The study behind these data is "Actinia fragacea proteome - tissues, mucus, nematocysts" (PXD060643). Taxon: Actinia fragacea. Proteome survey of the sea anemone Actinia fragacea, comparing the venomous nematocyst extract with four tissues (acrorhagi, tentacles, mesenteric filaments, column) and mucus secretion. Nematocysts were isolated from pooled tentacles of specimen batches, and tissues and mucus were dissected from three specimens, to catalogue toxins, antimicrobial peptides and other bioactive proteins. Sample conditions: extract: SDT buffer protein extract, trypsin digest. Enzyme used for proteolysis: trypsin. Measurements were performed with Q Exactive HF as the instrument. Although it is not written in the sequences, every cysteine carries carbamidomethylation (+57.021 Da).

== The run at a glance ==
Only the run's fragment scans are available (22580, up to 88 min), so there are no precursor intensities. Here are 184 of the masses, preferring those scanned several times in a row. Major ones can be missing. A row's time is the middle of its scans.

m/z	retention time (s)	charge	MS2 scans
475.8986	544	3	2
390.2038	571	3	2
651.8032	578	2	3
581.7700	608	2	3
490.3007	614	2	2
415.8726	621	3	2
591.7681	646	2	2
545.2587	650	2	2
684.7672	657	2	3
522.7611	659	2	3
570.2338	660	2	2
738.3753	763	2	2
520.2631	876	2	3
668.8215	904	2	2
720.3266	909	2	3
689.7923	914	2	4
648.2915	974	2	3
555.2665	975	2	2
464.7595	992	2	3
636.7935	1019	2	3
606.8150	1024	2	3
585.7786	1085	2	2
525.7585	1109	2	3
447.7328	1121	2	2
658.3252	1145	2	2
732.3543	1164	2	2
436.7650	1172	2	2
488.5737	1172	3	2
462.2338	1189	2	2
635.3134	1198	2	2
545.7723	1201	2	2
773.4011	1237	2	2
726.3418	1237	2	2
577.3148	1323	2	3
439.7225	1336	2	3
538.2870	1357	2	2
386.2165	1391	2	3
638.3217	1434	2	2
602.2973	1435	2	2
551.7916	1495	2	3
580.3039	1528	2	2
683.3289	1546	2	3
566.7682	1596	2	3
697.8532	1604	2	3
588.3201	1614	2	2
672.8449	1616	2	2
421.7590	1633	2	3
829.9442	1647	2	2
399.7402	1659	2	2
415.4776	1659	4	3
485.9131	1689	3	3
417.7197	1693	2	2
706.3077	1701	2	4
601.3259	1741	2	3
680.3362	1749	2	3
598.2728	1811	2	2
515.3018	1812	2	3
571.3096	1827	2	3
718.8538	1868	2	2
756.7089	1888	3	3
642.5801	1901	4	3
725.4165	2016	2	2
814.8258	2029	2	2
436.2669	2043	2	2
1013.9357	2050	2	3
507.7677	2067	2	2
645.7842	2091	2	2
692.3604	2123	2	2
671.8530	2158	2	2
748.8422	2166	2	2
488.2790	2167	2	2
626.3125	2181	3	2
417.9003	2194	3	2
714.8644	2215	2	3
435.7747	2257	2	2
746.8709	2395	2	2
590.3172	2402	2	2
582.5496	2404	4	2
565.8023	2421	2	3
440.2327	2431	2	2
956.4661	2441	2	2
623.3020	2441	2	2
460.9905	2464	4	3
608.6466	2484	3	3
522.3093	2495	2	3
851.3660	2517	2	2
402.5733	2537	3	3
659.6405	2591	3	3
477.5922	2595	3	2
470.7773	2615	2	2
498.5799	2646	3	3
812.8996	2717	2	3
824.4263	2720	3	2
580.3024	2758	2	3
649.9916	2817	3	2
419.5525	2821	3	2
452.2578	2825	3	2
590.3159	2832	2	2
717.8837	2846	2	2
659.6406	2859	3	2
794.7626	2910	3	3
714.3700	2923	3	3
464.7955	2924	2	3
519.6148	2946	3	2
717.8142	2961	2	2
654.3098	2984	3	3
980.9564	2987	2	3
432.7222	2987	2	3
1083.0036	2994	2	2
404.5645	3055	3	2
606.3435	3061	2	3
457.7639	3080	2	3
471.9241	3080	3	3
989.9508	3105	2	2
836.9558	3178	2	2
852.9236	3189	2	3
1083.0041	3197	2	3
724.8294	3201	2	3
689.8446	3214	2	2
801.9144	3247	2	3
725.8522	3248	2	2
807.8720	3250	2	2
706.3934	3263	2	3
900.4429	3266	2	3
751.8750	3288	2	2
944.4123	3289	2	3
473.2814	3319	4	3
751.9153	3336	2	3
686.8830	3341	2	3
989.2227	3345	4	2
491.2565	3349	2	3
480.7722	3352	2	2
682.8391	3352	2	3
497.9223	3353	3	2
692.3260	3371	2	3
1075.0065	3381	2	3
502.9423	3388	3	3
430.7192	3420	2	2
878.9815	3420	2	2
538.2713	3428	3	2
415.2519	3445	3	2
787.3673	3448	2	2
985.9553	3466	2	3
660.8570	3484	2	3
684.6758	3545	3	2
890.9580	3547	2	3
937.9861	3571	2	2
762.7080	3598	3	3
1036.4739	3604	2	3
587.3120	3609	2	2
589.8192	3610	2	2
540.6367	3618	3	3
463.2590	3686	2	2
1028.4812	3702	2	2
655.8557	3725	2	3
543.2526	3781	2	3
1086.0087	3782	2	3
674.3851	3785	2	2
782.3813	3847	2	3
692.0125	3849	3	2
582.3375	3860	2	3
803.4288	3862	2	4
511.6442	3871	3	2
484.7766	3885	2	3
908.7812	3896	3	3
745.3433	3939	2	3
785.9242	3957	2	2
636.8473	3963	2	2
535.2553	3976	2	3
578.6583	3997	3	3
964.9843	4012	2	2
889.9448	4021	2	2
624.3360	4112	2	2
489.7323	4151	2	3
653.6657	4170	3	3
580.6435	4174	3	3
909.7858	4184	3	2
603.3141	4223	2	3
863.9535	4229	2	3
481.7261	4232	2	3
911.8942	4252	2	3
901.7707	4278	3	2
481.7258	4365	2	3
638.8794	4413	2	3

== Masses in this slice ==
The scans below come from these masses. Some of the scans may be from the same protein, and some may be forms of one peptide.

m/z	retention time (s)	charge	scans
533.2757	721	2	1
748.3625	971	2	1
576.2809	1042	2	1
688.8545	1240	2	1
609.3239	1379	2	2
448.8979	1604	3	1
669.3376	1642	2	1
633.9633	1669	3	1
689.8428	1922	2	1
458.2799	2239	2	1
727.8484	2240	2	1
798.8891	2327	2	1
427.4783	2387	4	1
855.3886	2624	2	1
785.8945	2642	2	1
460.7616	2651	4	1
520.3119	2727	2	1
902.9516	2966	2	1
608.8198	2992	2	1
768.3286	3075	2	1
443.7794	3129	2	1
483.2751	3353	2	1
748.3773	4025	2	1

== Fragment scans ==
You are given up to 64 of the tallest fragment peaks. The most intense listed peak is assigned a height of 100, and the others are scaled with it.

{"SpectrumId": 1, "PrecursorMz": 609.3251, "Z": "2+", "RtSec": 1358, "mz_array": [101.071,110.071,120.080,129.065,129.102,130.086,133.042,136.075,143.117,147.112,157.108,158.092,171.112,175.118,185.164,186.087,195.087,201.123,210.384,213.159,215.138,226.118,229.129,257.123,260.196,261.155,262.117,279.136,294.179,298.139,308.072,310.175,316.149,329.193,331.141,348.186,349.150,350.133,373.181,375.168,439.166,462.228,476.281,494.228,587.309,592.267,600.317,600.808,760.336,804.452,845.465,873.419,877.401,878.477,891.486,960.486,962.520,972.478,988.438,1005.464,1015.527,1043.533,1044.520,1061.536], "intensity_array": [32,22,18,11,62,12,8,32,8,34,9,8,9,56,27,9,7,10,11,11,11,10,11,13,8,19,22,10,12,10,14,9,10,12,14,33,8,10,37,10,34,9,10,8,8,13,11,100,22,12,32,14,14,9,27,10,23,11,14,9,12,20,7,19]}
Rank 1: RTDCLNIVAR (confidence 0.99)
Source protein: Uncharacterized protein LOC116294664 isoform X1 (LOC116294664, A0A6P8HZX9, Actinia tenebrosa)
Peak assignments: imm(C(cam)) at 133.042 | y1-H2O at 157.108 | y1-NH3 at 158.092 | y1 at 175.118 | y2-NH3 at 229.129 | b3 at 373.181 | precursor-H2O++ at 600.317 | precursor-NH3++ at 600.808 | b6 at 760.336 | y7 at 845.465 | b7 at 873.419 | y8 at 960.486 | a9 at 1015.527 | b9 at 1043.533 | y9 at 1061.536

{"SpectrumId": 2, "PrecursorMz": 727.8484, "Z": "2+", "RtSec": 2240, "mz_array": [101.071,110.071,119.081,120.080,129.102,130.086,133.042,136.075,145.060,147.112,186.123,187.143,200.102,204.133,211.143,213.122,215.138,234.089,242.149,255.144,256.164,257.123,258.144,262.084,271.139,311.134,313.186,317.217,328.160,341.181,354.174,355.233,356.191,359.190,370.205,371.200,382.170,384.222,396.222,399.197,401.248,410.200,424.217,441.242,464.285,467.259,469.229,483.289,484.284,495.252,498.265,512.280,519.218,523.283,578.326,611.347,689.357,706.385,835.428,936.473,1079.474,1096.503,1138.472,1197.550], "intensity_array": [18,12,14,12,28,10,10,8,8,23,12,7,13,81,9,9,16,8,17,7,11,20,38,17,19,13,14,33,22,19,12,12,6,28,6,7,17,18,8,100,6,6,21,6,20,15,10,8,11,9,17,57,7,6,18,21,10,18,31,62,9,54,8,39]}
Rank 1: SGLTCTEQNFIGK (confidence 0.99)
Source protein: S-formylglutathione hydrolase (LOC116303122, A0A6P8IPS6, Actinia tenebrosa)
Peak assignments: imm(Q) at 101.071 | imm(F) at 120.080 | y1-H2O at 129.102 | y1-NH3 at 130.086 | imm(C(cam)) at 133.042 | b2 at 145.060 | y1 at 147.112 | y2-H2O at 186.123 | int. LT-CO at 187.143 | y2 at 204.133 | int. LT at 215.138 | int. TC-CO at 234.089 | b3 at 258.144 | int. TC at 262.084 | y3 at 317.217 | b4-H2O at 341.181 | b4 at 359.190 | y4 at 464.285 | b5 at 519.218 | y5 at 578.326 | y6-NH3 at 689.357 | y6 at 706.385 | y7 at 835.428 | y8 at 936.473 | y9-NH3 at 1079.474 | y9 at 1096.503 | b10 at 1138.472 | y10 at 1197.550

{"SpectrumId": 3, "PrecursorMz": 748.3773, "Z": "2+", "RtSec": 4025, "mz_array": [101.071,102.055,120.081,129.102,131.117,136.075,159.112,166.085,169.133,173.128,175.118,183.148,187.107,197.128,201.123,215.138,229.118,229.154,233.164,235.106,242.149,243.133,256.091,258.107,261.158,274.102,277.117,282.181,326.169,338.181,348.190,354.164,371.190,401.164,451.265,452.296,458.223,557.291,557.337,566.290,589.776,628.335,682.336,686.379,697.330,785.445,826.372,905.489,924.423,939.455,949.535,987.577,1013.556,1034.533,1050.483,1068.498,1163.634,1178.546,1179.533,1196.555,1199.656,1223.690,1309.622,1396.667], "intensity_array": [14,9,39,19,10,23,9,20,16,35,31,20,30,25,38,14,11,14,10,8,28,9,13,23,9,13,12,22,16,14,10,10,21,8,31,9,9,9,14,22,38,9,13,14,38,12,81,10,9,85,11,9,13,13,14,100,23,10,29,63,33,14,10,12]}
Rank 1: VSIQEIEMDIYR (confidence 0.99)
Source protein: Uncharacterized protein LOC116294664 isoform X1 (LOC116294664, A0A6P8HZX9, Actinia tenebrosa)
Peak assignments: imm(Q) at 101.071 | imm(E) at 102.055 | imm(Y) at 136.075 | a2 at 159.112 | int. SI-CO at 173.128 | y1 at 175.118 | b2 at 187.107 | int. SI at 201.123 | int. EI-CO at 215.138 | int. DI at 229.118 | int. IQ at 242.149 | int. EI at 243.133 | int. QE at 258.107 | b3-H2O at 282.181 | y2 at 338.181 | int. IQE at 371.190 | y3 at 451.265 | int. SIQE at 458.223 | b5 at 557.291 | y4 at 566.290 | y9-H2O++ at 589.776 | y5 at 697.330 | y6 at 826.372 | y7 at 939.455 | y8-H2O at 1050.483 | y8 at 1068.498 | y9-H2O at 1178.546 | y9-NH3 at 1179.533 | y9 at 1196.555 | y11 at 1396.667

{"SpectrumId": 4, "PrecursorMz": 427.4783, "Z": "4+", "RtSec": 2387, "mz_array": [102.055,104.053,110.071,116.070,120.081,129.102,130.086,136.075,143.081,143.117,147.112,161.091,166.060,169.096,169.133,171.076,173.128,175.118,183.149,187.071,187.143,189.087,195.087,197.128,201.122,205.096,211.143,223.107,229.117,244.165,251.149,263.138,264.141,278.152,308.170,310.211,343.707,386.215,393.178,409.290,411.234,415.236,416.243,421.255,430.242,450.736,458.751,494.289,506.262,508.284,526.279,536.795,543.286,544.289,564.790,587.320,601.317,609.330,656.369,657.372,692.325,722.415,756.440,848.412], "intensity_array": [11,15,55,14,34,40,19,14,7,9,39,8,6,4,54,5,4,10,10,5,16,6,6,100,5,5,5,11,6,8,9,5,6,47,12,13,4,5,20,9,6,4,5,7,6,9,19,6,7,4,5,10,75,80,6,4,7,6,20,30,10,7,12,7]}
Rank 1: STLHGLIHGVGEIDMK (confidence 0.99)
Source protein: Centrosomal protein of 41 kDa-like (LOC116306083, A0A6P8IXS2, Actinia tenebrosa)
Peak assignments: imm(E) at 102.055 | imm(M) at 104.053 | imm(H) at 110.071 | y1-H2O at 129.102 | y1-NH3 at 130.086 | y1 at 147.112 | a2 at 161.091 | b2-H2O at 171.076 | b2 at 189.087 | y2 at 278.152 | int. LHG at 308.170 | y3 at 393.178 | int. LHGL at 421.255 | b8++ at 430.242 | b9++ at 458.751 | y4 at 506.262 | b10++ at 508.284 | b11++ at 536.795 | b12++ at 601.317 | b6 at 609.330 | y6 at 692.325 | b7 at 722.415 | y8 at 848.412

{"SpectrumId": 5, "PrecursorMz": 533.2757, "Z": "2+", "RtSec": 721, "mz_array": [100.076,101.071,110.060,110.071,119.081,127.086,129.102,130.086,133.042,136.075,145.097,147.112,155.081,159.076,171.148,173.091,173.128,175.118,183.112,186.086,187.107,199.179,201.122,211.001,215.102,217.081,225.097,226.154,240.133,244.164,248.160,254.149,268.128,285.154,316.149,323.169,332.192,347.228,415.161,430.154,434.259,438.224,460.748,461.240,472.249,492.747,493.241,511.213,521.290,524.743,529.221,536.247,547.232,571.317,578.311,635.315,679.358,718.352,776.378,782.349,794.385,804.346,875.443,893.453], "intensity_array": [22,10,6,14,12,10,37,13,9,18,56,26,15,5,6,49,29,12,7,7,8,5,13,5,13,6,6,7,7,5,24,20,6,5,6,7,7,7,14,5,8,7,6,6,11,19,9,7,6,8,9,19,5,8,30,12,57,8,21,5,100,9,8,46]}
Rank 1: ATVDTGSSVTK (confidence 0.99)
Source protein: Centrosomal protein of 41 kDa-like (LOC116306083, A0A6P8IXS2, Actinia tenebrosa)
Peak assignments: y1-H2O at 129.102 | y1-NH3 at 130.086 | a2 at 145.097 | y1 at 147.112 | b2-H2O at 155.081 | int. TG at 159.076 | b2 at 173.091 | int. TV-CO at 173.128 | int. TV-H2O at 183.112 | int. SV at 187.107 | int. TV at 201.122 | int. VD at 215.102 | int. DT at 217.081 | a3 at 244.164 | y2 at 248.160 | b3-H2O at 254.149 | int. TVD at 316.149 | y3 at 347.228 | y4 at 434.259 | y9-H2O++ at 438.224 | y5 at 521.290 | y6 at 578.311 | y7 at 679.358 | y8-H2O at 776.378 | y8 at 794.385 | y9-H2O at 875.443 | y9 at 893.453

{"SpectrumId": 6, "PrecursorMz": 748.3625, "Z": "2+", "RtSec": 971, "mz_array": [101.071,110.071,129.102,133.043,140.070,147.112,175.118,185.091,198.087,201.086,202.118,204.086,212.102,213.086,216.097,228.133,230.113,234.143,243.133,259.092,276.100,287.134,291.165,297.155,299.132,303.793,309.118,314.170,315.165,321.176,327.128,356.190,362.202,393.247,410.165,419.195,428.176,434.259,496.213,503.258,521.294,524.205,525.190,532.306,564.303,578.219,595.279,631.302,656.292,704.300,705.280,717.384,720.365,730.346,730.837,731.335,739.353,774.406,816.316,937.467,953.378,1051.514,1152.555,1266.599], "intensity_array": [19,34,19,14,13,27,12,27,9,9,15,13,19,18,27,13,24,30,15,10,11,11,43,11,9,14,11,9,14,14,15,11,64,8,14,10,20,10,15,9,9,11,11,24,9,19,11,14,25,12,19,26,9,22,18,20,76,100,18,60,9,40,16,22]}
Rank 1: QTNTNYGGQGIAGSK (confidence 0.99)
Source protein: Serine protease K12H4.7 (LOC116303022, A0A6P8IMR1, Actinia tenebrosa)
Peak assignments: a1 at 101.071 | y1-H2O at 129.102 | y1 at 147.112 | int. TN-H2O at 198.087 | a2 at 202.118 | b2-H2O at 212.102 | b2-NH3 at 213.086 | int. TN at 216.097 | b2 at 230.113 | y2 at 234.143 | y3 at 291.165 | b3-NH3 at 327.128 | int. GQGI at 356.190 | y4 at 362.202 | b4-NH3 at 428.176 | y6 at 532.306 | b6-H2O at 704.300 | b6-NH3 at 705.280 | y8 at 717.384 | precursor-H2O++ at 739.353 | y9 at 774.406 | y10 at 937.467 | y11 at 1051.514 | y12 at 1152.555 | y13 at 1266.599

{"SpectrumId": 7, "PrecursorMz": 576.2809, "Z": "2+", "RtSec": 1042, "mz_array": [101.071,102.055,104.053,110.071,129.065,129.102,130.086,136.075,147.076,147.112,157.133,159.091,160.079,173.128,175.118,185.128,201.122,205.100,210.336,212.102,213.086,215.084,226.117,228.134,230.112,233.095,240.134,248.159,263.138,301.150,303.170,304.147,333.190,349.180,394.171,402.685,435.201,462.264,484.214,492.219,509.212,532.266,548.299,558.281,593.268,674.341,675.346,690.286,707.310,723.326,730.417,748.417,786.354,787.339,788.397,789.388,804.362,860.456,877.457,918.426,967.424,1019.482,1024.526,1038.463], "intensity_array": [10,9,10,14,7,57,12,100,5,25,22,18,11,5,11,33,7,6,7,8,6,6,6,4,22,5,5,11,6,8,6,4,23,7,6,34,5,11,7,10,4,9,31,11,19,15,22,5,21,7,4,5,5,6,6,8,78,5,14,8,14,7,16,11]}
Rank 1: IAYPNTGCQK (confidence 0.99)
Source protein: 40S ribosomal protein S6 (LOC116294612, A0A6P8HP05, Actinia tenebrosa)
Peak assignments: imm(Q) at 101.071 | y1-H2O at 129.102 | y1-NH3 at 130.086 | imm(Y) at 136.075 | y1 at 147.112 | a2 at 157.133 | b2 at 185.128 | int. PN at 212.102 | y7-NH3++ at 394.171 | y7++ at 402.685 | y3 at 435.201 | y8++ at 484.214 | y4 at 492.219 | y5 at 593.268 | y6-NH3 at 690.286 | y6 at 707.310 | y7-H2O at 786.354 | y7-NH3 at 787.339 | y7 at 804.362 | y8 at 967.424 | y9 at 1038.463

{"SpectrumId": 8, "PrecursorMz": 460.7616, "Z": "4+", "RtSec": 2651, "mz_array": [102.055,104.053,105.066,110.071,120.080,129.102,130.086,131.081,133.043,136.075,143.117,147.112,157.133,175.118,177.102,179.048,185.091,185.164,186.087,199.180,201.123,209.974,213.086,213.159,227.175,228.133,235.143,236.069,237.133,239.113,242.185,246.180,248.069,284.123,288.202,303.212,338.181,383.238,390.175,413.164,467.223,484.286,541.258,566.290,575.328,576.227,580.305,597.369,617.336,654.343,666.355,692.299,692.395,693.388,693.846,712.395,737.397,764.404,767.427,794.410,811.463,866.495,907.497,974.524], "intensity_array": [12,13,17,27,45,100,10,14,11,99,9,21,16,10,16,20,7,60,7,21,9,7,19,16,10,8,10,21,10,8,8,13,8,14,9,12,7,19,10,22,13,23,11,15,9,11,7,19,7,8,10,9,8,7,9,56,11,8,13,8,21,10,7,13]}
Rank 1: VLLKPDAEYVDLTHVK (confidence 0.99)
Source protein: Protein phosphatase 1 regulatory subunit 7-like (LOC116304666, A0A6P8IW43, Actinia tenebrosa)
Peak assignments: imm(E) at 102.055 | imm(H) at 110.071 | y1-H2O at 129.102 | y1-NH3 at 130.086 | imm(Y) at 136.075 | y1 at 147.112 | a2 at 185.164 | b2 at 213.159 | y2 at 246.180 | int. PDA at 284.123 | int. THV at 338.181 | y3 at 383.238 | int. PDAE at 413.164 | int. DLTH at 467.223 | y4 at 484.286 | int. PDAEY at 576.227 | y5 at 597.369 | y12++ at 693.846 | y6 at 712.395 | y7 at 811.463 | b8 at 866.495 | y8 at 974.524

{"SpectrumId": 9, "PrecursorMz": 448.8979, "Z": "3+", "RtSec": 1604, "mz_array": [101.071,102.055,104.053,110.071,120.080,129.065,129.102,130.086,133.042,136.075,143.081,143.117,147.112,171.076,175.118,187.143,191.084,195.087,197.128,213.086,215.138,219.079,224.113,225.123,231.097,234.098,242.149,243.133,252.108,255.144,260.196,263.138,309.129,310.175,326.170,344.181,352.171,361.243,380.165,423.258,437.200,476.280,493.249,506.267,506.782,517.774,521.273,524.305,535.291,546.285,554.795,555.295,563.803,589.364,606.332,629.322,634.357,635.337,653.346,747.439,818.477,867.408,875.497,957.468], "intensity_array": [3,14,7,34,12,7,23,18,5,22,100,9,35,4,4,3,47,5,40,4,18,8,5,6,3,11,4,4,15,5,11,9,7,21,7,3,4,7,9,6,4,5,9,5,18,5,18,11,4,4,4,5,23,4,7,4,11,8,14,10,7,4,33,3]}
Rank 1: SMGGHGALICTLK (confidence 0.99)
Source protein: S-formylglutathione hydrolase (LOC116303122, A0A6P8IPS6, Actinia tenebrosa)
Peak assignments: imm(M) at 104.053 | imm(H) at 110.071 | y1-H2O at 129.102 | y1-NH3 at 130.086 | imm(C(cam)) at 133.042 | y1 at 147.112 | a2 at 191.084 | b2 at 219.079 | int. GAL at 242.149 | int. GGH at 252.108 | y2 at 260.196 | int. GGHG at 309.129 | y3 at 361.243 | y9++ at 506.782 | y4 at 521.273 | y10++ at 535.291 | y11-H2O++ at 554.795 | y11-NH3++ at 555.295 | y11++ at 563.803 | y12++ at 629.322 | y5 at 634.357 | y6 at 747.439 | y7 at 818.477 | y8 at 875.497

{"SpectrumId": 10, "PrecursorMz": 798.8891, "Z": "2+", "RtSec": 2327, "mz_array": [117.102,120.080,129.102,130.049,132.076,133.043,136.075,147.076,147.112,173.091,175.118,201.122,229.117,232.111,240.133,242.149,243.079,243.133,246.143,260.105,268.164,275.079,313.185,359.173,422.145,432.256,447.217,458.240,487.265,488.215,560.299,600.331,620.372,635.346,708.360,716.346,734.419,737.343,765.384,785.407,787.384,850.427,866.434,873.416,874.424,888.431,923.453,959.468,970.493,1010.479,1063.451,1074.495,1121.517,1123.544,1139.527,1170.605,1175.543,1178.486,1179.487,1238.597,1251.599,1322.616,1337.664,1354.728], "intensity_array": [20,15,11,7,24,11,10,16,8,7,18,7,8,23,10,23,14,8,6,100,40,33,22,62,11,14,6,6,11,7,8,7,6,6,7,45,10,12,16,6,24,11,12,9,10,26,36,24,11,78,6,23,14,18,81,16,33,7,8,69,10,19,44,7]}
Rank 1: VCVVESGTGFEGTVR (confidence 0.99)
Source protein: Uncharacterized protein LOC116293127 (LOC116293127, A0A6P8HN24, Actinia tenebrosa)
Peak assignments: imm(F) at 120.080 | imm(C(cam)) at 133.043 | y1 at 175.118 | int. TV at 201.122 | int. VE at 229.117 | a2 at 232.111 | b2 at 260.105 | b3 at 359.173 | y4 at 432.256 | b4 at 458.240 | int. CVVE at 488.215 | y6 at 708.360 | y7 at 765.384 | y8 at 866.434 | y9 at 923.453 | y10 at 1010.479 | y11-H2O at 1121.517 | y11 at 1139.527 | y12 at 1238.597 | y13 at 1337.664

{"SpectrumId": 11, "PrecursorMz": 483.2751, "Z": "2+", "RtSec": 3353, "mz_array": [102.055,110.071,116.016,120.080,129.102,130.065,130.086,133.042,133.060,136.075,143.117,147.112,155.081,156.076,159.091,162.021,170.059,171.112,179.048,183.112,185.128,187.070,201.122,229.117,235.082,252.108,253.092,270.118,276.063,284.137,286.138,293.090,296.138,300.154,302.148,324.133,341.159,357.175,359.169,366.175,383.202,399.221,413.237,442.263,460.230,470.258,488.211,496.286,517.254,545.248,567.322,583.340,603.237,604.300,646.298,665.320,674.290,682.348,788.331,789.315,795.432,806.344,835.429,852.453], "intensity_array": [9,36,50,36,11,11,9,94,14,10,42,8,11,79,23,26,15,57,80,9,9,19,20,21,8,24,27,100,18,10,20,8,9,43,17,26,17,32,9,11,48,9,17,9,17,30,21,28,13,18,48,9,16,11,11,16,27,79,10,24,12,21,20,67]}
Rank 1: IGIDALLNH (confidence 0.99)
Source protein: Uncharacterized protein LOC116294664 isoform X1 (LOC116294664, A0A6P8HZX9, Actinia tenebrosa)
Peak assignments: imm(H) at 110.071 | a2 at 143.117 | y1 at 156.076 | b2 at 171.112 | int. AL at 185.128 | int. DA at 187.070 | int. ID-CO at 201.122 | int. ID at 229.117 | y2-H2O at 252.108 | y2-NH3 at 253.092 | y2 at 270.118 | int. GID at 286.138 | int. IDA at 300.154 | int. GIDA at 357.175 | y3-NH3 at 366.175 | y3 at 383.202 | b4 at 399.221 | int. IDAL at 413.237 | a5 at 442.263 | b5 at 470.258 | y4 at 496.286 | y5 at 567.322 | b6 at 583.340 | y6-NH3 at 665.320 | y6 at 682.348 | y7 at 795.432 | y8-NH3 at 835.429 | y8 at 852.453

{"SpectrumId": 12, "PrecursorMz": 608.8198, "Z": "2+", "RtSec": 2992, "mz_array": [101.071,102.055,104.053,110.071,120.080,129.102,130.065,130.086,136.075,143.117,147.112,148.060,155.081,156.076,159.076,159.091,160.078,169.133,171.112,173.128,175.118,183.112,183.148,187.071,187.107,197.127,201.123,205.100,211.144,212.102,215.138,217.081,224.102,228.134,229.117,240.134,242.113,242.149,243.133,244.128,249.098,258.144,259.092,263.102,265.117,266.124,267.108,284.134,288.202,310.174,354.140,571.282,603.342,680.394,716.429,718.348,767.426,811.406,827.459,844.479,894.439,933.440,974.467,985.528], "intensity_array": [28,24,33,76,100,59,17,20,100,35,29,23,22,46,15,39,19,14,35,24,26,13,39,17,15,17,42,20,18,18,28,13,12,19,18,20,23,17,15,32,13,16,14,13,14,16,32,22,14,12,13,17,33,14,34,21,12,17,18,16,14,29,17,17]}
Rank 1: LGIGSAFSSIQH (confidence 0.99)
Source protein: Uncharacterized protein LOC116294664 isoform X1 (LOC116294664, A0A6P8HZX9, Actinia tenebrosa)
Peak assignments: imm(Q) at 101.071 | imm(H) at 110.071 | imm(F) at 120.080 | a2 at 143.117 | y1 at 156.076 | b2 at 171.112 | int. GIG at 228.134 | int. IGS-H2O at 240.134 | int. IGS at 258.144 | y2-H2O at 266.124 | y2-NH3 at 267.108 | y2 at 284.134 | y5 at 571.282 | y6 at 718.348 | y9 at 933.440

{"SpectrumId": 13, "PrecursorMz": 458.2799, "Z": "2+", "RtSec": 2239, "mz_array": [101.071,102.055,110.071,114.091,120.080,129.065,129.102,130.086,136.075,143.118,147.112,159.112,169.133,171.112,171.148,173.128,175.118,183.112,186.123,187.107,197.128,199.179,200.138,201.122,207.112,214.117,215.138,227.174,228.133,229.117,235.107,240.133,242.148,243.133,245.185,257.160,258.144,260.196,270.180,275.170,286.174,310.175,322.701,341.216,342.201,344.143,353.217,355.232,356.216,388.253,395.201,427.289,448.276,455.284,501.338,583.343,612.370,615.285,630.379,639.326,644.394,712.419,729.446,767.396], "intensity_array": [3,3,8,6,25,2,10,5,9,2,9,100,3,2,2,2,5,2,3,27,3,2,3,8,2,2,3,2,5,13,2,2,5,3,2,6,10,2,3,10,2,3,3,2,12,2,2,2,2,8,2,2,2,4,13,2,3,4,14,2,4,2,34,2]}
Rank 1: SVVELLQK (confidence 0.99)
Source protein: Serine/threonine-protein kinase 25-like isoform X1 (LOC116299589, A0A6P8I6D4, Actinia tenebrosa)
Peak assignments: imm(Q) at 101.071 | imm(E) at 102.055 | y1-H2O at 129.102 | y1-NH3 at 130.086 | y1 at 147.112 | a2 at 159.112 | b2 at 187.107 | int. LL-CO at 199.179 | int. VE-CO at 201.122 | int. EL-CO at 215.138 | int. LL at 227.174 | int. VE at 229.117 | int. LQ at 242.148 | int. EL at 243.133 | y2-H2O at 257.160 | y2-NH3 at 258.144 | y2 at 275.170 | b3 at 286.174 | int. VEL at 342.201 | int. LLQ at 355.232 | int. ELL at 356.216 | y3 at 388.253 | int. VELL at 455.284 | y4 at 501.338 | y5-H2O at 612.370 | y5 at 630.379 | y6-NH3 at 712.419 | y6 at 729.446

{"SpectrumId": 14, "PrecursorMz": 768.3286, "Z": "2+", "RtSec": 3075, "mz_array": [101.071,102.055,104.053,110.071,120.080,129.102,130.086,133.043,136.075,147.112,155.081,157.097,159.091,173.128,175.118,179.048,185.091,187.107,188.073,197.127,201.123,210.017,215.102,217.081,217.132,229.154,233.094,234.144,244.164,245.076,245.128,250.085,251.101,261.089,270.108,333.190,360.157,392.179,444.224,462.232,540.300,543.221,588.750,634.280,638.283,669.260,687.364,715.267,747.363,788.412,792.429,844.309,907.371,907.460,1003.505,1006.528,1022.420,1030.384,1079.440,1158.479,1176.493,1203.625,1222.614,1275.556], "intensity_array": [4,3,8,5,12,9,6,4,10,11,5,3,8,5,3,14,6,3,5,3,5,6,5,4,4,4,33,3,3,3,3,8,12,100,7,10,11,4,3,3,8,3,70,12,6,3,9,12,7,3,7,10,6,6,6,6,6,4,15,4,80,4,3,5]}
Rank 1: MEVPGDCLGDEWK (confidence 0.99)
Source protein: 40S ribosomal protein S6 (LOC116294612, A0A6P8HP05, Actinia tenebrosa)
Peak assignments: imm(E) at 102.055 | imm(M) at 104.053 | y1-H2O at 129.102 | y1-NH3 at 130.086 | imm(C(cam)) at 133.043 | y1 at 147.112 | int. PG at 155.081 | imm(W) at 159.091 | int. VP at 197.127 | int. DE-CO at 217.081 | a2 at 233.094 | int. DE at 245.076 | b2 at 261.089 | int. PGD at 270.108 | y2 at 333.190 | b3 at 360.157 | y3-H2O at 444.224 | y3 at 462.232 | int. PGDCL at 543.221 | y10++ at 588.750 | y5 at 634.280 | y11++ at 638.283 | y6 at 747.363 | y8 at 1022.420 | y9 at 1079.440 | y10-H2O at 1158.479 | y10 at 1176.493 | y11 at 1275.556

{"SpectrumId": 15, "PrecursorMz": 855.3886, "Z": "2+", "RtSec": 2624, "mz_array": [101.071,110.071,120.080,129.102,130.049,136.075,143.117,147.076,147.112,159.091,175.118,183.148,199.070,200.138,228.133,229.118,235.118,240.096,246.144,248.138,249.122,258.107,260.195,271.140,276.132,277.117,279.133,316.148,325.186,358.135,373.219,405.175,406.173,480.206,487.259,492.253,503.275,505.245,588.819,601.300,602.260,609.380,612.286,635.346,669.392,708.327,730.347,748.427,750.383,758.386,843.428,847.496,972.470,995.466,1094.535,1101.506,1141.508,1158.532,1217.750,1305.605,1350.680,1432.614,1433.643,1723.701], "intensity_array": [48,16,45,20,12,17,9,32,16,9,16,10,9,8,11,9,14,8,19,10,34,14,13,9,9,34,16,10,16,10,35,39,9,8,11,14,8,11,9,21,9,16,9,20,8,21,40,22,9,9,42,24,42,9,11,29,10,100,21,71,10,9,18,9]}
Rank 1: FEQFGEELENNPTR (confidence 0.99)
Source protein: Uncharacterized protein LOC116294664 isoform X1 (LOC116294664, A0A6P8HZX9, Actinia tenebrosa)
Peak assignments: imm(Q) at 101.071 | imm(F) at 120.080 | y1 at 175.118 | int. EQ-H2O at 240.096 | int. QF-CO at 248.138 | a2 at 249.122 | int. EQ at 258.107 | int. QF at 276.132 | b2 at 277.117 | int. ENN at 358.135 | y3 at 373.219 | b3 at 405.175 | y4 at 487.259 | y5 at 601.300 | y12-H2O++ at 708.327 | y6 at 730.347 | y7 at 843.428 | y8 at 972.470 | y9 at 1101.506 | y10-NH3 at 1141.508 | y10 at 1158.532 | y11 at 1305.605 | y12 at 1433.643

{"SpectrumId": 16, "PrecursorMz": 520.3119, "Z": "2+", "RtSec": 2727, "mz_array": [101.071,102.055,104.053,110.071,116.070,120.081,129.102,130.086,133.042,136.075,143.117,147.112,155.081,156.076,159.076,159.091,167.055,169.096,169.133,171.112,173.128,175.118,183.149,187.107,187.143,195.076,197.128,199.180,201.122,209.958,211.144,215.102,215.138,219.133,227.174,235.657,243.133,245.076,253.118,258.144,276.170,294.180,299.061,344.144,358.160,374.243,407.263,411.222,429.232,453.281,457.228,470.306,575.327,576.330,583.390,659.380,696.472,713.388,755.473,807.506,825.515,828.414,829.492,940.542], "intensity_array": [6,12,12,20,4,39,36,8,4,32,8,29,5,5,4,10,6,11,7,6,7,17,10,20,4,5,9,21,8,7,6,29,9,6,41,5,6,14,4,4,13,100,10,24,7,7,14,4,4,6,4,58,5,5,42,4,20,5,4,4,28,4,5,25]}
Rank 1: VDEILPVVR (confidence 0.99)
Source protein: Golgi resident protein GCP60-like (LOC116286706, A0A6P8H167, Actinia tenebrosa)
Peak assignments: imm(E) at 102.055 | y1 at 175.118 | a2 at 187.107 | b2 at 215.102 | y4++ at 235.657 | b3 at 344.144 | int. DEI at 358.160 | a4 at 429.232 | y4-NH3 at 453.281 | b4 at 457.228 | y4 at 470.306 | y5 at 583.390 | y6 at 696.472 | y7-H2O at 807.506 | y7 at 825.515 | y8 at 940.542

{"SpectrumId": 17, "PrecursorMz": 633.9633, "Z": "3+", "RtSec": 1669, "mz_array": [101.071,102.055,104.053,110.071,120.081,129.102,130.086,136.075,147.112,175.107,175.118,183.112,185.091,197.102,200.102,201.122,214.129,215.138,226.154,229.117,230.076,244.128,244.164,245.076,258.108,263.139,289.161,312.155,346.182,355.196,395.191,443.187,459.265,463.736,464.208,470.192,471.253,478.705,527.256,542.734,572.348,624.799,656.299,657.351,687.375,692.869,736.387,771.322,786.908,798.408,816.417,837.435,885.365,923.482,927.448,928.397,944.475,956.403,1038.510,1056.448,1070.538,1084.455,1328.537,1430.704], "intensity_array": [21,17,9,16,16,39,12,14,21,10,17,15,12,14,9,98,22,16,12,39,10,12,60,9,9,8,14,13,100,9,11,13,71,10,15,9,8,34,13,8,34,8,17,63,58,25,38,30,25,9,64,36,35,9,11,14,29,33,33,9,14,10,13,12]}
Rank 1: GRPSEEDNAQEDLLGGGR (confidence 0.99)
Source protein: Serine/threonine-protein kinase 25-like isoform X1 (LOC116299589, A0A6P8I6D4, Actinia tenebrosa)
Peak assignments: imm(Q) at 101.071 | imm(E) at 102.055 | y1 at 175.118 | int. PS at 185.091 | b2-NH3 at 197.102 | int. AQ at 200.102 | int. DL-CO at 201.122 | b2 at 214.129 | int. DL at 229.117 | int. DN at 230.076 | int. ED at 245.076 | int. QE at 258.108 | y3 at 289.161 | y4 at 346.182 | b8++ at 443.187 | y5 at 459.265 | y9-H2O++ at 463.736 | b9-NH3++ at 470.192 | b9++ at 478.705 | b5 at 527.256 | b10++ at 542.734 | y6 at 572.348 | b6 at 656.299 | y7 at 687.375 | b7 at 771.322 | y8-H2O at 798.408 | y8 at 816.417 | b8 at 885.365 | y9-NH3 at 927.448 | y9 at 944.475 | b9 at 956.403 | b10 at 1084.455 | b12 at 1328.537

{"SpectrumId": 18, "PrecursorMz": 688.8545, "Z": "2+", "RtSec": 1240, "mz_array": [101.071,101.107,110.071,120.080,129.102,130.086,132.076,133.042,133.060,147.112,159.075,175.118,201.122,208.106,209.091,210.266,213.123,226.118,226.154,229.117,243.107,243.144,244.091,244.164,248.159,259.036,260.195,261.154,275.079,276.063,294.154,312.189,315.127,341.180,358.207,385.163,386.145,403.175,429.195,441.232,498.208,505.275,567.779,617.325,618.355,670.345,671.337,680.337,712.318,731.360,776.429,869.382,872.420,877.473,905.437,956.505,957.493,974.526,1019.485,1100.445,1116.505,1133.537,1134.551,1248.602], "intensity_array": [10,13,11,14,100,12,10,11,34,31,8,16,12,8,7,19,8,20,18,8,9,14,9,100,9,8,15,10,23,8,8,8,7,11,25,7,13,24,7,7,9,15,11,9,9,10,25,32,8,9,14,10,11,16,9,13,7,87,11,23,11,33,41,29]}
Rank 1: KNCPTGTLFNPK (confidence 0.99)
Source protein: Chitin-binding domain protein cbd-1-like (LOC116308686, A0A6P8J5N5, Actinia tenebrosa)
Peak assignments: a1 at 101.107 | imm(F) at 120.080 | y1-H2O at 129.102 | y1-NH3 at 130.086 | imm(C(cam)) at 133.042 | y1 at 147.112 | int. TG at 159.075 | b2-NH3 at 226.118 | y2-H2O at 226.154 | b2 at 243.144 | y2 at 244.164 | int. NC at 275.079 | y3-NH3 at 341.180 | y3 at 358.207 | b3-H2O at 385.163 | b3-NH3 at 386.145 | b3 at 403.175 | y4 at 505.275 | y10++ at 567.779 | int. PTGTLF at 617.325 | y5 at 618.355 | precursor-NH3++ at 680.337 | y7 at 776.429 | b8 at 872.420 | y8 at 877.473 | y9-H2O at 956.505 | y9-NH3 at 957.493 | y9 at 974.526 | b9 at 1019.485 | b10-NH3 at 1116.505 | b10 at 1133.537 | y10 at 1134.551 | y11 at 1248.602

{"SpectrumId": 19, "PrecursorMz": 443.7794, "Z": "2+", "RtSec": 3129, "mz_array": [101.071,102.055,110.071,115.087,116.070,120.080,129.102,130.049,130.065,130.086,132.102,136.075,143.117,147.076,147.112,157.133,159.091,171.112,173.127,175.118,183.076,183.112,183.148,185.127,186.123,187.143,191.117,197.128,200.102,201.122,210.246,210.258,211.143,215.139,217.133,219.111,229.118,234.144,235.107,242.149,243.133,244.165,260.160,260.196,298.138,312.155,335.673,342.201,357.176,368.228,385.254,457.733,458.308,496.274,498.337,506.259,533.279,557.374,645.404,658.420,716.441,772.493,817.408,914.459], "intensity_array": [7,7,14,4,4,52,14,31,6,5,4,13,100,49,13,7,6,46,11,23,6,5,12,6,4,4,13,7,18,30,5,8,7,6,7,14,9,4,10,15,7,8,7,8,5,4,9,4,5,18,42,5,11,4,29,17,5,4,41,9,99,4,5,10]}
Rank 1: GIAFIPIR (confidence 0.99)
Source protein: Adenine phosphoribosyltransferase (LOC116288533, A0A6P8H6U0, Actinia tenebrosa)
Peak assignments: imm(F) at 120.080 | a2 at 143.117 | int. IA-CO at 157.133 | b2 at 171.112 | y1 at 175.118 | int. IP-CO at 183.148 | int. IA at 185.127 | int. AF-CO at 191.117 | int. IP at 211.143 | int. AF at 219.111 | b3 at 242.149 | y3-NH3 at 368.228 | y3 at 385.254 | y4 at 498.337 | y5 at 645.404 | y6 at 716.441

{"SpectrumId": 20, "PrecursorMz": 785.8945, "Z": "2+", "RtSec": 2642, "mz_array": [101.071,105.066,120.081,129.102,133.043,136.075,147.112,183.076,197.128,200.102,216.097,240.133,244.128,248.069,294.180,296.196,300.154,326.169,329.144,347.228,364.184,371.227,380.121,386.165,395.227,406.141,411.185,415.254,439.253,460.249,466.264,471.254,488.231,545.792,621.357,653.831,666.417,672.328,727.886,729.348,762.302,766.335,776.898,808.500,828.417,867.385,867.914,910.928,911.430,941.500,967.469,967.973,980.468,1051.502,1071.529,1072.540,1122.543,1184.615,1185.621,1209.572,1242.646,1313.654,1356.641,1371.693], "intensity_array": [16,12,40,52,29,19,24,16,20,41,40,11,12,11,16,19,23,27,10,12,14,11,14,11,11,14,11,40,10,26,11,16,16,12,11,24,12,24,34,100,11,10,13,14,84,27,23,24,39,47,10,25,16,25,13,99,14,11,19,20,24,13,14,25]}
Rank 1: AQEGIMIVGPDTSPR (confidence 0.99)
Source protein: S-formylglutathione hydrolase (LOC116303122, A0A6P8IPS6, Actinia tenebrosa)
Peak assignments: imm(Q) at 101.071 | b2-NH3 at 183.076 | b2 at 200.102 | int. EGI at 300.154 | b3 at 329.144 | b4 at 386.165 | y4 at 460.249 | y9++ at 471.254 | y6 at 672.328 | y7 at 729.348 | y8 at 828.417 | y9 at 941.500 | y10 at 1072.540 | y11 at 1185.621 | y12 at 1242.646 | y13 at 1371.693

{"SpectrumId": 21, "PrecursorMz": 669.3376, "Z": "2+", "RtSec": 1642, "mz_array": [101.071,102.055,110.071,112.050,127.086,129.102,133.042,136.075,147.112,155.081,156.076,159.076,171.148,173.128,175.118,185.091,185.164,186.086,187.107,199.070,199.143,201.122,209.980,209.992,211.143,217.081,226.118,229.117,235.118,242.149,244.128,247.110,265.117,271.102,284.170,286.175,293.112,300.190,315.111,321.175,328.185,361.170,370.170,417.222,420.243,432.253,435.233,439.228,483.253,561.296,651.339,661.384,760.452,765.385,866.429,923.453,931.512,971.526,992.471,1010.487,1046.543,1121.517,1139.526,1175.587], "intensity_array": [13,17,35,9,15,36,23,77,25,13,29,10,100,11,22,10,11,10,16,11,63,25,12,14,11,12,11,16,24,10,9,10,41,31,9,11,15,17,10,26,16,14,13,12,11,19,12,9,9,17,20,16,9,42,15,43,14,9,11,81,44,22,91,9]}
Compared with scan 10, the neutral mass is about 259.10 Da lighter. The peaks in common include scan 10's y1, y4, y7, y8, y9, y10 and y11. Moved by the same mass: that scan's b4 to 199.143 (b2 here).
Rank 1: VVESGTGFEGTVR (confidence 0.99)
Source protein: Uncharacterized protein LOC116293127 (LOC116293127, A0A6P8HN24, Actinia tenebrosa)
Peak assignments: imm(E) at 102.055 | a2 at 171.148 | y1 at 175.118 | b2 at 199.143 | a3 at 300.190 | b3 at 328.185 | y4 at 432.253 | y5 at 561.296 | y7 at 765.385 | y8 at 866.429 | y9 at 923.453 | y10-H2O at 992.471 | y10 at 1010.487 | y11-H2O at 1121.517 | y11 at 1139.526

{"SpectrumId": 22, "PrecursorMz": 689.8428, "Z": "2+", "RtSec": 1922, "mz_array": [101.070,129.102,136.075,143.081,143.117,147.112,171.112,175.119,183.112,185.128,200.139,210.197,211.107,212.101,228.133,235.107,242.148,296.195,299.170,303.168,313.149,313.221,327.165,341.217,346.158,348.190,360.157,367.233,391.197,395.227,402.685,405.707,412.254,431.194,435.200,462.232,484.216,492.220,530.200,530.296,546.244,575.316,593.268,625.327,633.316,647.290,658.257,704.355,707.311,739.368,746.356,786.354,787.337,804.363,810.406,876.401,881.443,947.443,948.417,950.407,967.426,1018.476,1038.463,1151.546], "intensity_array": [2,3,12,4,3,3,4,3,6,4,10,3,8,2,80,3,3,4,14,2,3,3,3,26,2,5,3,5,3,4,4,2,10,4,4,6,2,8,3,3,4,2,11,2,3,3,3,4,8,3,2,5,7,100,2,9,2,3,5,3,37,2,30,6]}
Relative to scan 7, the neutral mass is about 227.12 Da heavier. Shared peaks include scan 7's y4, y5, y6, y7, y7++, y8, y8++ and y9. Moved by the same mass: scan 7's b2 to 412.254 (b4 here).
Rank 1: LNIAYPNTGCQK (confidence 0.99)
Source protein: 40S ribosomal protein S6 (LOC116294612, A0A6P8HP05, Actinia tenebrosa)
Peak assignments: imm(Q) at 101.070 | y1-H2O at 129.102 | imm(Y) at 136.075 | y1 at 147.112 | int. IA at 185.128 | a2 at 200.139 | b2-NH3 at 211.107 | int. PN at 212.101 | b2 at 228.133 | int. AY at 235.107 | int. NIA at 299.170 | int. PNT at 313.149 | a3 at 313.221 | b3 at 341.217 | int. IAY at 348.190 | b4-NH3 at 395.227 | y7++ at 402.685 | b4 at 412.254 | y3 at 435.200 | int. NIAY at 462.232 | y8++ at 484.216 | y4 at 492.220 | int. PNTGC at 530.200 | b5 at 575.316 | y5 at 593.268 | int. PNTGCQ at 658.257 | y6 at 707.311 | y7-H2O at 786.354 | y7-NH3 at 787.337 | y7 at 804.363 | y8-NH3 at 950.407 | y8 at 967.426 | y9 at 1038.463 | y10 at 1151.546

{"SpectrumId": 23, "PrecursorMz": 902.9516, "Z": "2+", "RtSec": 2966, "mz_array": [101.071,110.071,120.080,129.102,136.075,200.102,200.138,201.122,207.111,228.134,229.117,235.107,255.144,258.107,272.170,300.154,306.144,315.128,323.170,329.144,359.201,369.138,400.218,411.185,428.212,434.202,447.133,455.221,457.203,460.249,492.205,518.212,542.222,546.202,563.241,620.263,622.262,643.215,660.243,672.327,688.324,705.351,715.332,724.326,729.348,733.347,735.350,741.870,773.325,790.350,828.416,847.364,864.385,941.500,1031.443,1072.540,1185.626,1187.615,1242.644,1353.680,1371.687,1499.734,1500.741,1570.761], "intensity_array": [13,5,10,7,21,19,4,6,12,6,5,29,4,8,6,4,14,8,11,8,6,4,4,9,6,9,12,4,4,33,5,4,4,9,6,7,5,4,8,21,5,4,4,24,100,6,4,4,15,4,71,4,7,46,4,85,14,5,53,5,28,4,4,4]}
Relative to scan 20, this peptide measures about 234.11 Da heavier. Shared peaks include scan 20's y6, y7, y8, y9, y10, y11, y12 and y13.
Rank 1: YAAQEGIMIVGPDTSPR (confidence 0.99)
Source protein: S-formylglutathione hydrolase (LOC116303122, A0A6P8IPS6, Actinia tenebrosa)
Peak assignments: imm(Q) at 101.071 | imm(Y) at 136.075 | int. AQ at 200.102 | a2 at 207.111 | b2 at 235.107 | y2-NH3 at 255.144 | int. QE at 258.107 | y2 at 272.170 | int. EGI at 300.154 | b3 at 306.144 | int. QEG at 315.128 | int. AQE at 329.144 | y3 at 359.201 | int. QEGI at 428.212 | b4 at 434.202 | y4 at 460.249 | b5 at 563.241 | b6 at 620.263 | y6 at 672.327 | a7 at 705.351 | b7-H2O at 715.332 | y7 at 729.348 | b7 at 733.347 | y8 at 828.416 | b8-NH3 at 847.364 | b8 at 864.385 | y9 at 941.500 | y10 at 1072.540 | y11 at 1185.626 | y12 at 1242.644 | y13-H2O at 1353.680 | y13 at 1371.687 | y14 at 1499.734 | y14 13C at 1500.741

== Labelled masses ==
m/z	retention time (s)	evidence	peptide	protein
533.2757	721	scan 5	ATVDTGSSVTK	Centrosomal protein of 41 kDa-like (A0A6P8IXS2)
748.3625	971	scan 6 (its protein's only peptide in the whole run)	QTNTNYGGQGIAGSK	Serine protease K12H4.7 (A0A6P8IMR1) (rests on one peptide)
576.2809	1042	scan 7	IAYPNTGCQK	40S ribosomal protein S6 (A0A6P8HP05)
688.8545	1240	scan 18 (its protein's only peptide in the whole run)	KNCPTGTLFNPK	Chitin-binding domain protein cbd-1-like (A0A6P8J5N5) (rests on one peptide)
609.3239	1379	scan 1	RTDCLNIVAR	Uncharacterized protein LOC116294664 isoform X1 (A0A6P8HZX9)
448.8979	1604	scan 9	SMGGHGALICTLK	S-formylglutathione hydrolase (A0A6P8IPS6)
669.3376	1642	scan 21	VVESGTGFEGTVR	Uncharacterized protein LOC116293127 (A0A6P8HN24)
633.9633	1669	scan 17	GRPSEEDNAQEDLLGGGR	Serine/threonine-protein kinase 25-like isoform X1 (A0A6P8I6D4)
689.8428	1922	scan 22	LNIAYPNTGCQK	40S ribosomal protein S6 (A0A6P8HP05)
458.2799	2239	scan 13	SVVELLQK	Serine/threonine-protein kinase 25-like isoform X1 (A0A6P8I6D4)
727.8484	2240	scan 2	SGLTCTEQNFIGK	S-formylglutathione hydrolase (A0A6P8IPS6)
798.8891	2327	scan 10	VCVVESGTGFEGTVR	Uncharacterized protein LOC116293127 (A0A6P8HN24)
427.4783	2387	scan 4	STLHGLIHGVGEIDMK	Centrosomal protein of 41 kDa-like (A0A6P8IXS2)
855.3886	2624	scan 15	FEQFGEELENNPTR	Uncharacterized protein LOC116294664 isoform X1 (A0A6P8HZX9)
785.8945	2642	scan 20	AQEGIMIVGPDTSPR	S-formylglutathione hydrolase (A0A6P8IPS6)
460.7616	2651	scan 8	VLLKPDAEYVDLTHVK	Protein phosphatase 1 regulatory subunit 7-like (A0A6P8IW43)
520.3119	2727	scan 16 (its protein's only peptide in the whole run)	VDEILPVVR	Golgi resident protein GCP60-like (A0A6P8H167) (rests on one peptide)
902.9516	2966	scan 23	YAAQEGIMIVGPDTSPR	S-formylglutathione hydrolase (A0A6P8IPS6)
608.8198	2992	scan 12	LGIGSAFSSIQH	Uncharacterized protein LOC116294664 isoform X1 (A0A6P8HZX9)
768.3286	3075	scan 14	MEVPGDCLGDEWK	40S ribosomal protein S6 (A0A6P8HP05)
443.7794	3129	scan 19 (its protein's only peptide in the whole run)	GIAFIPIR	Adenine phosphoribosyltransferase (A0A6P8H6U0) (rests on one peptide)
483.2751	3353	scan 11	IGIDALLNH	Uncharacterized protein LOC116294664 isoform X1 (A0A6P8HZX9)
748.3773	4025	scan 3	VSIQEIEMDIYR	Uncharacterized protein LOC116294664 isoform X1 (A0A6P8HZX9)

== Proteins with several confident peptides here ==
- Scans 1, 3, 11, 12 and 15: 5 peptides of Uncharacterized protein LOC116294664 isoform X1 (LOC116294664, A0A6P8HZX9, Actinia tenebrosa). These scans cover residues 48-59, 268-279, 445-458, 499-507 and 588-597 of its 626 residues.
- Scans 2, 9, 20 and 23: 4 peptides of S-formylglutathione hydrolase (LOC116303122, A0A6P8IPS6, Actinia tenebrosa). These scans cover residues 52-64, 70-86 and 149-161 of its 281 residues.
- Scans 4 and 5: 2 peptides of Centrosomal protein of 41 kDa-like (LOC116306083, A0A6P8IXS2, Actinia tenebrosa). These scans cover residues 28-38 and 133-148 of its 365 residues.
- Scans 7, 14 and 22: 3 peptides of 40S ribosomal protein S6 (LOC116294612, A0A6P8HP05, Actinia tenebrosa). These scans cover residues 3-14 and 34-46 of its 245 residues.
- Scans 10 and 21: 2 peptides of Uncharacterized protein LOC116293127 (LOC116293127, A0A6P8HN24, Actinia tenebrosa). These scans cover residues 85-99 of its 1161 residues.
- Scans 13 and 17: 2 peptides of Serine/threonine-protein kinase 25-like isoform X1 (LOC116299589, A0A6P8I6D4, Actinia tenebrosa). These scans cover residues 358-375 and 506-513 of its 653 residues.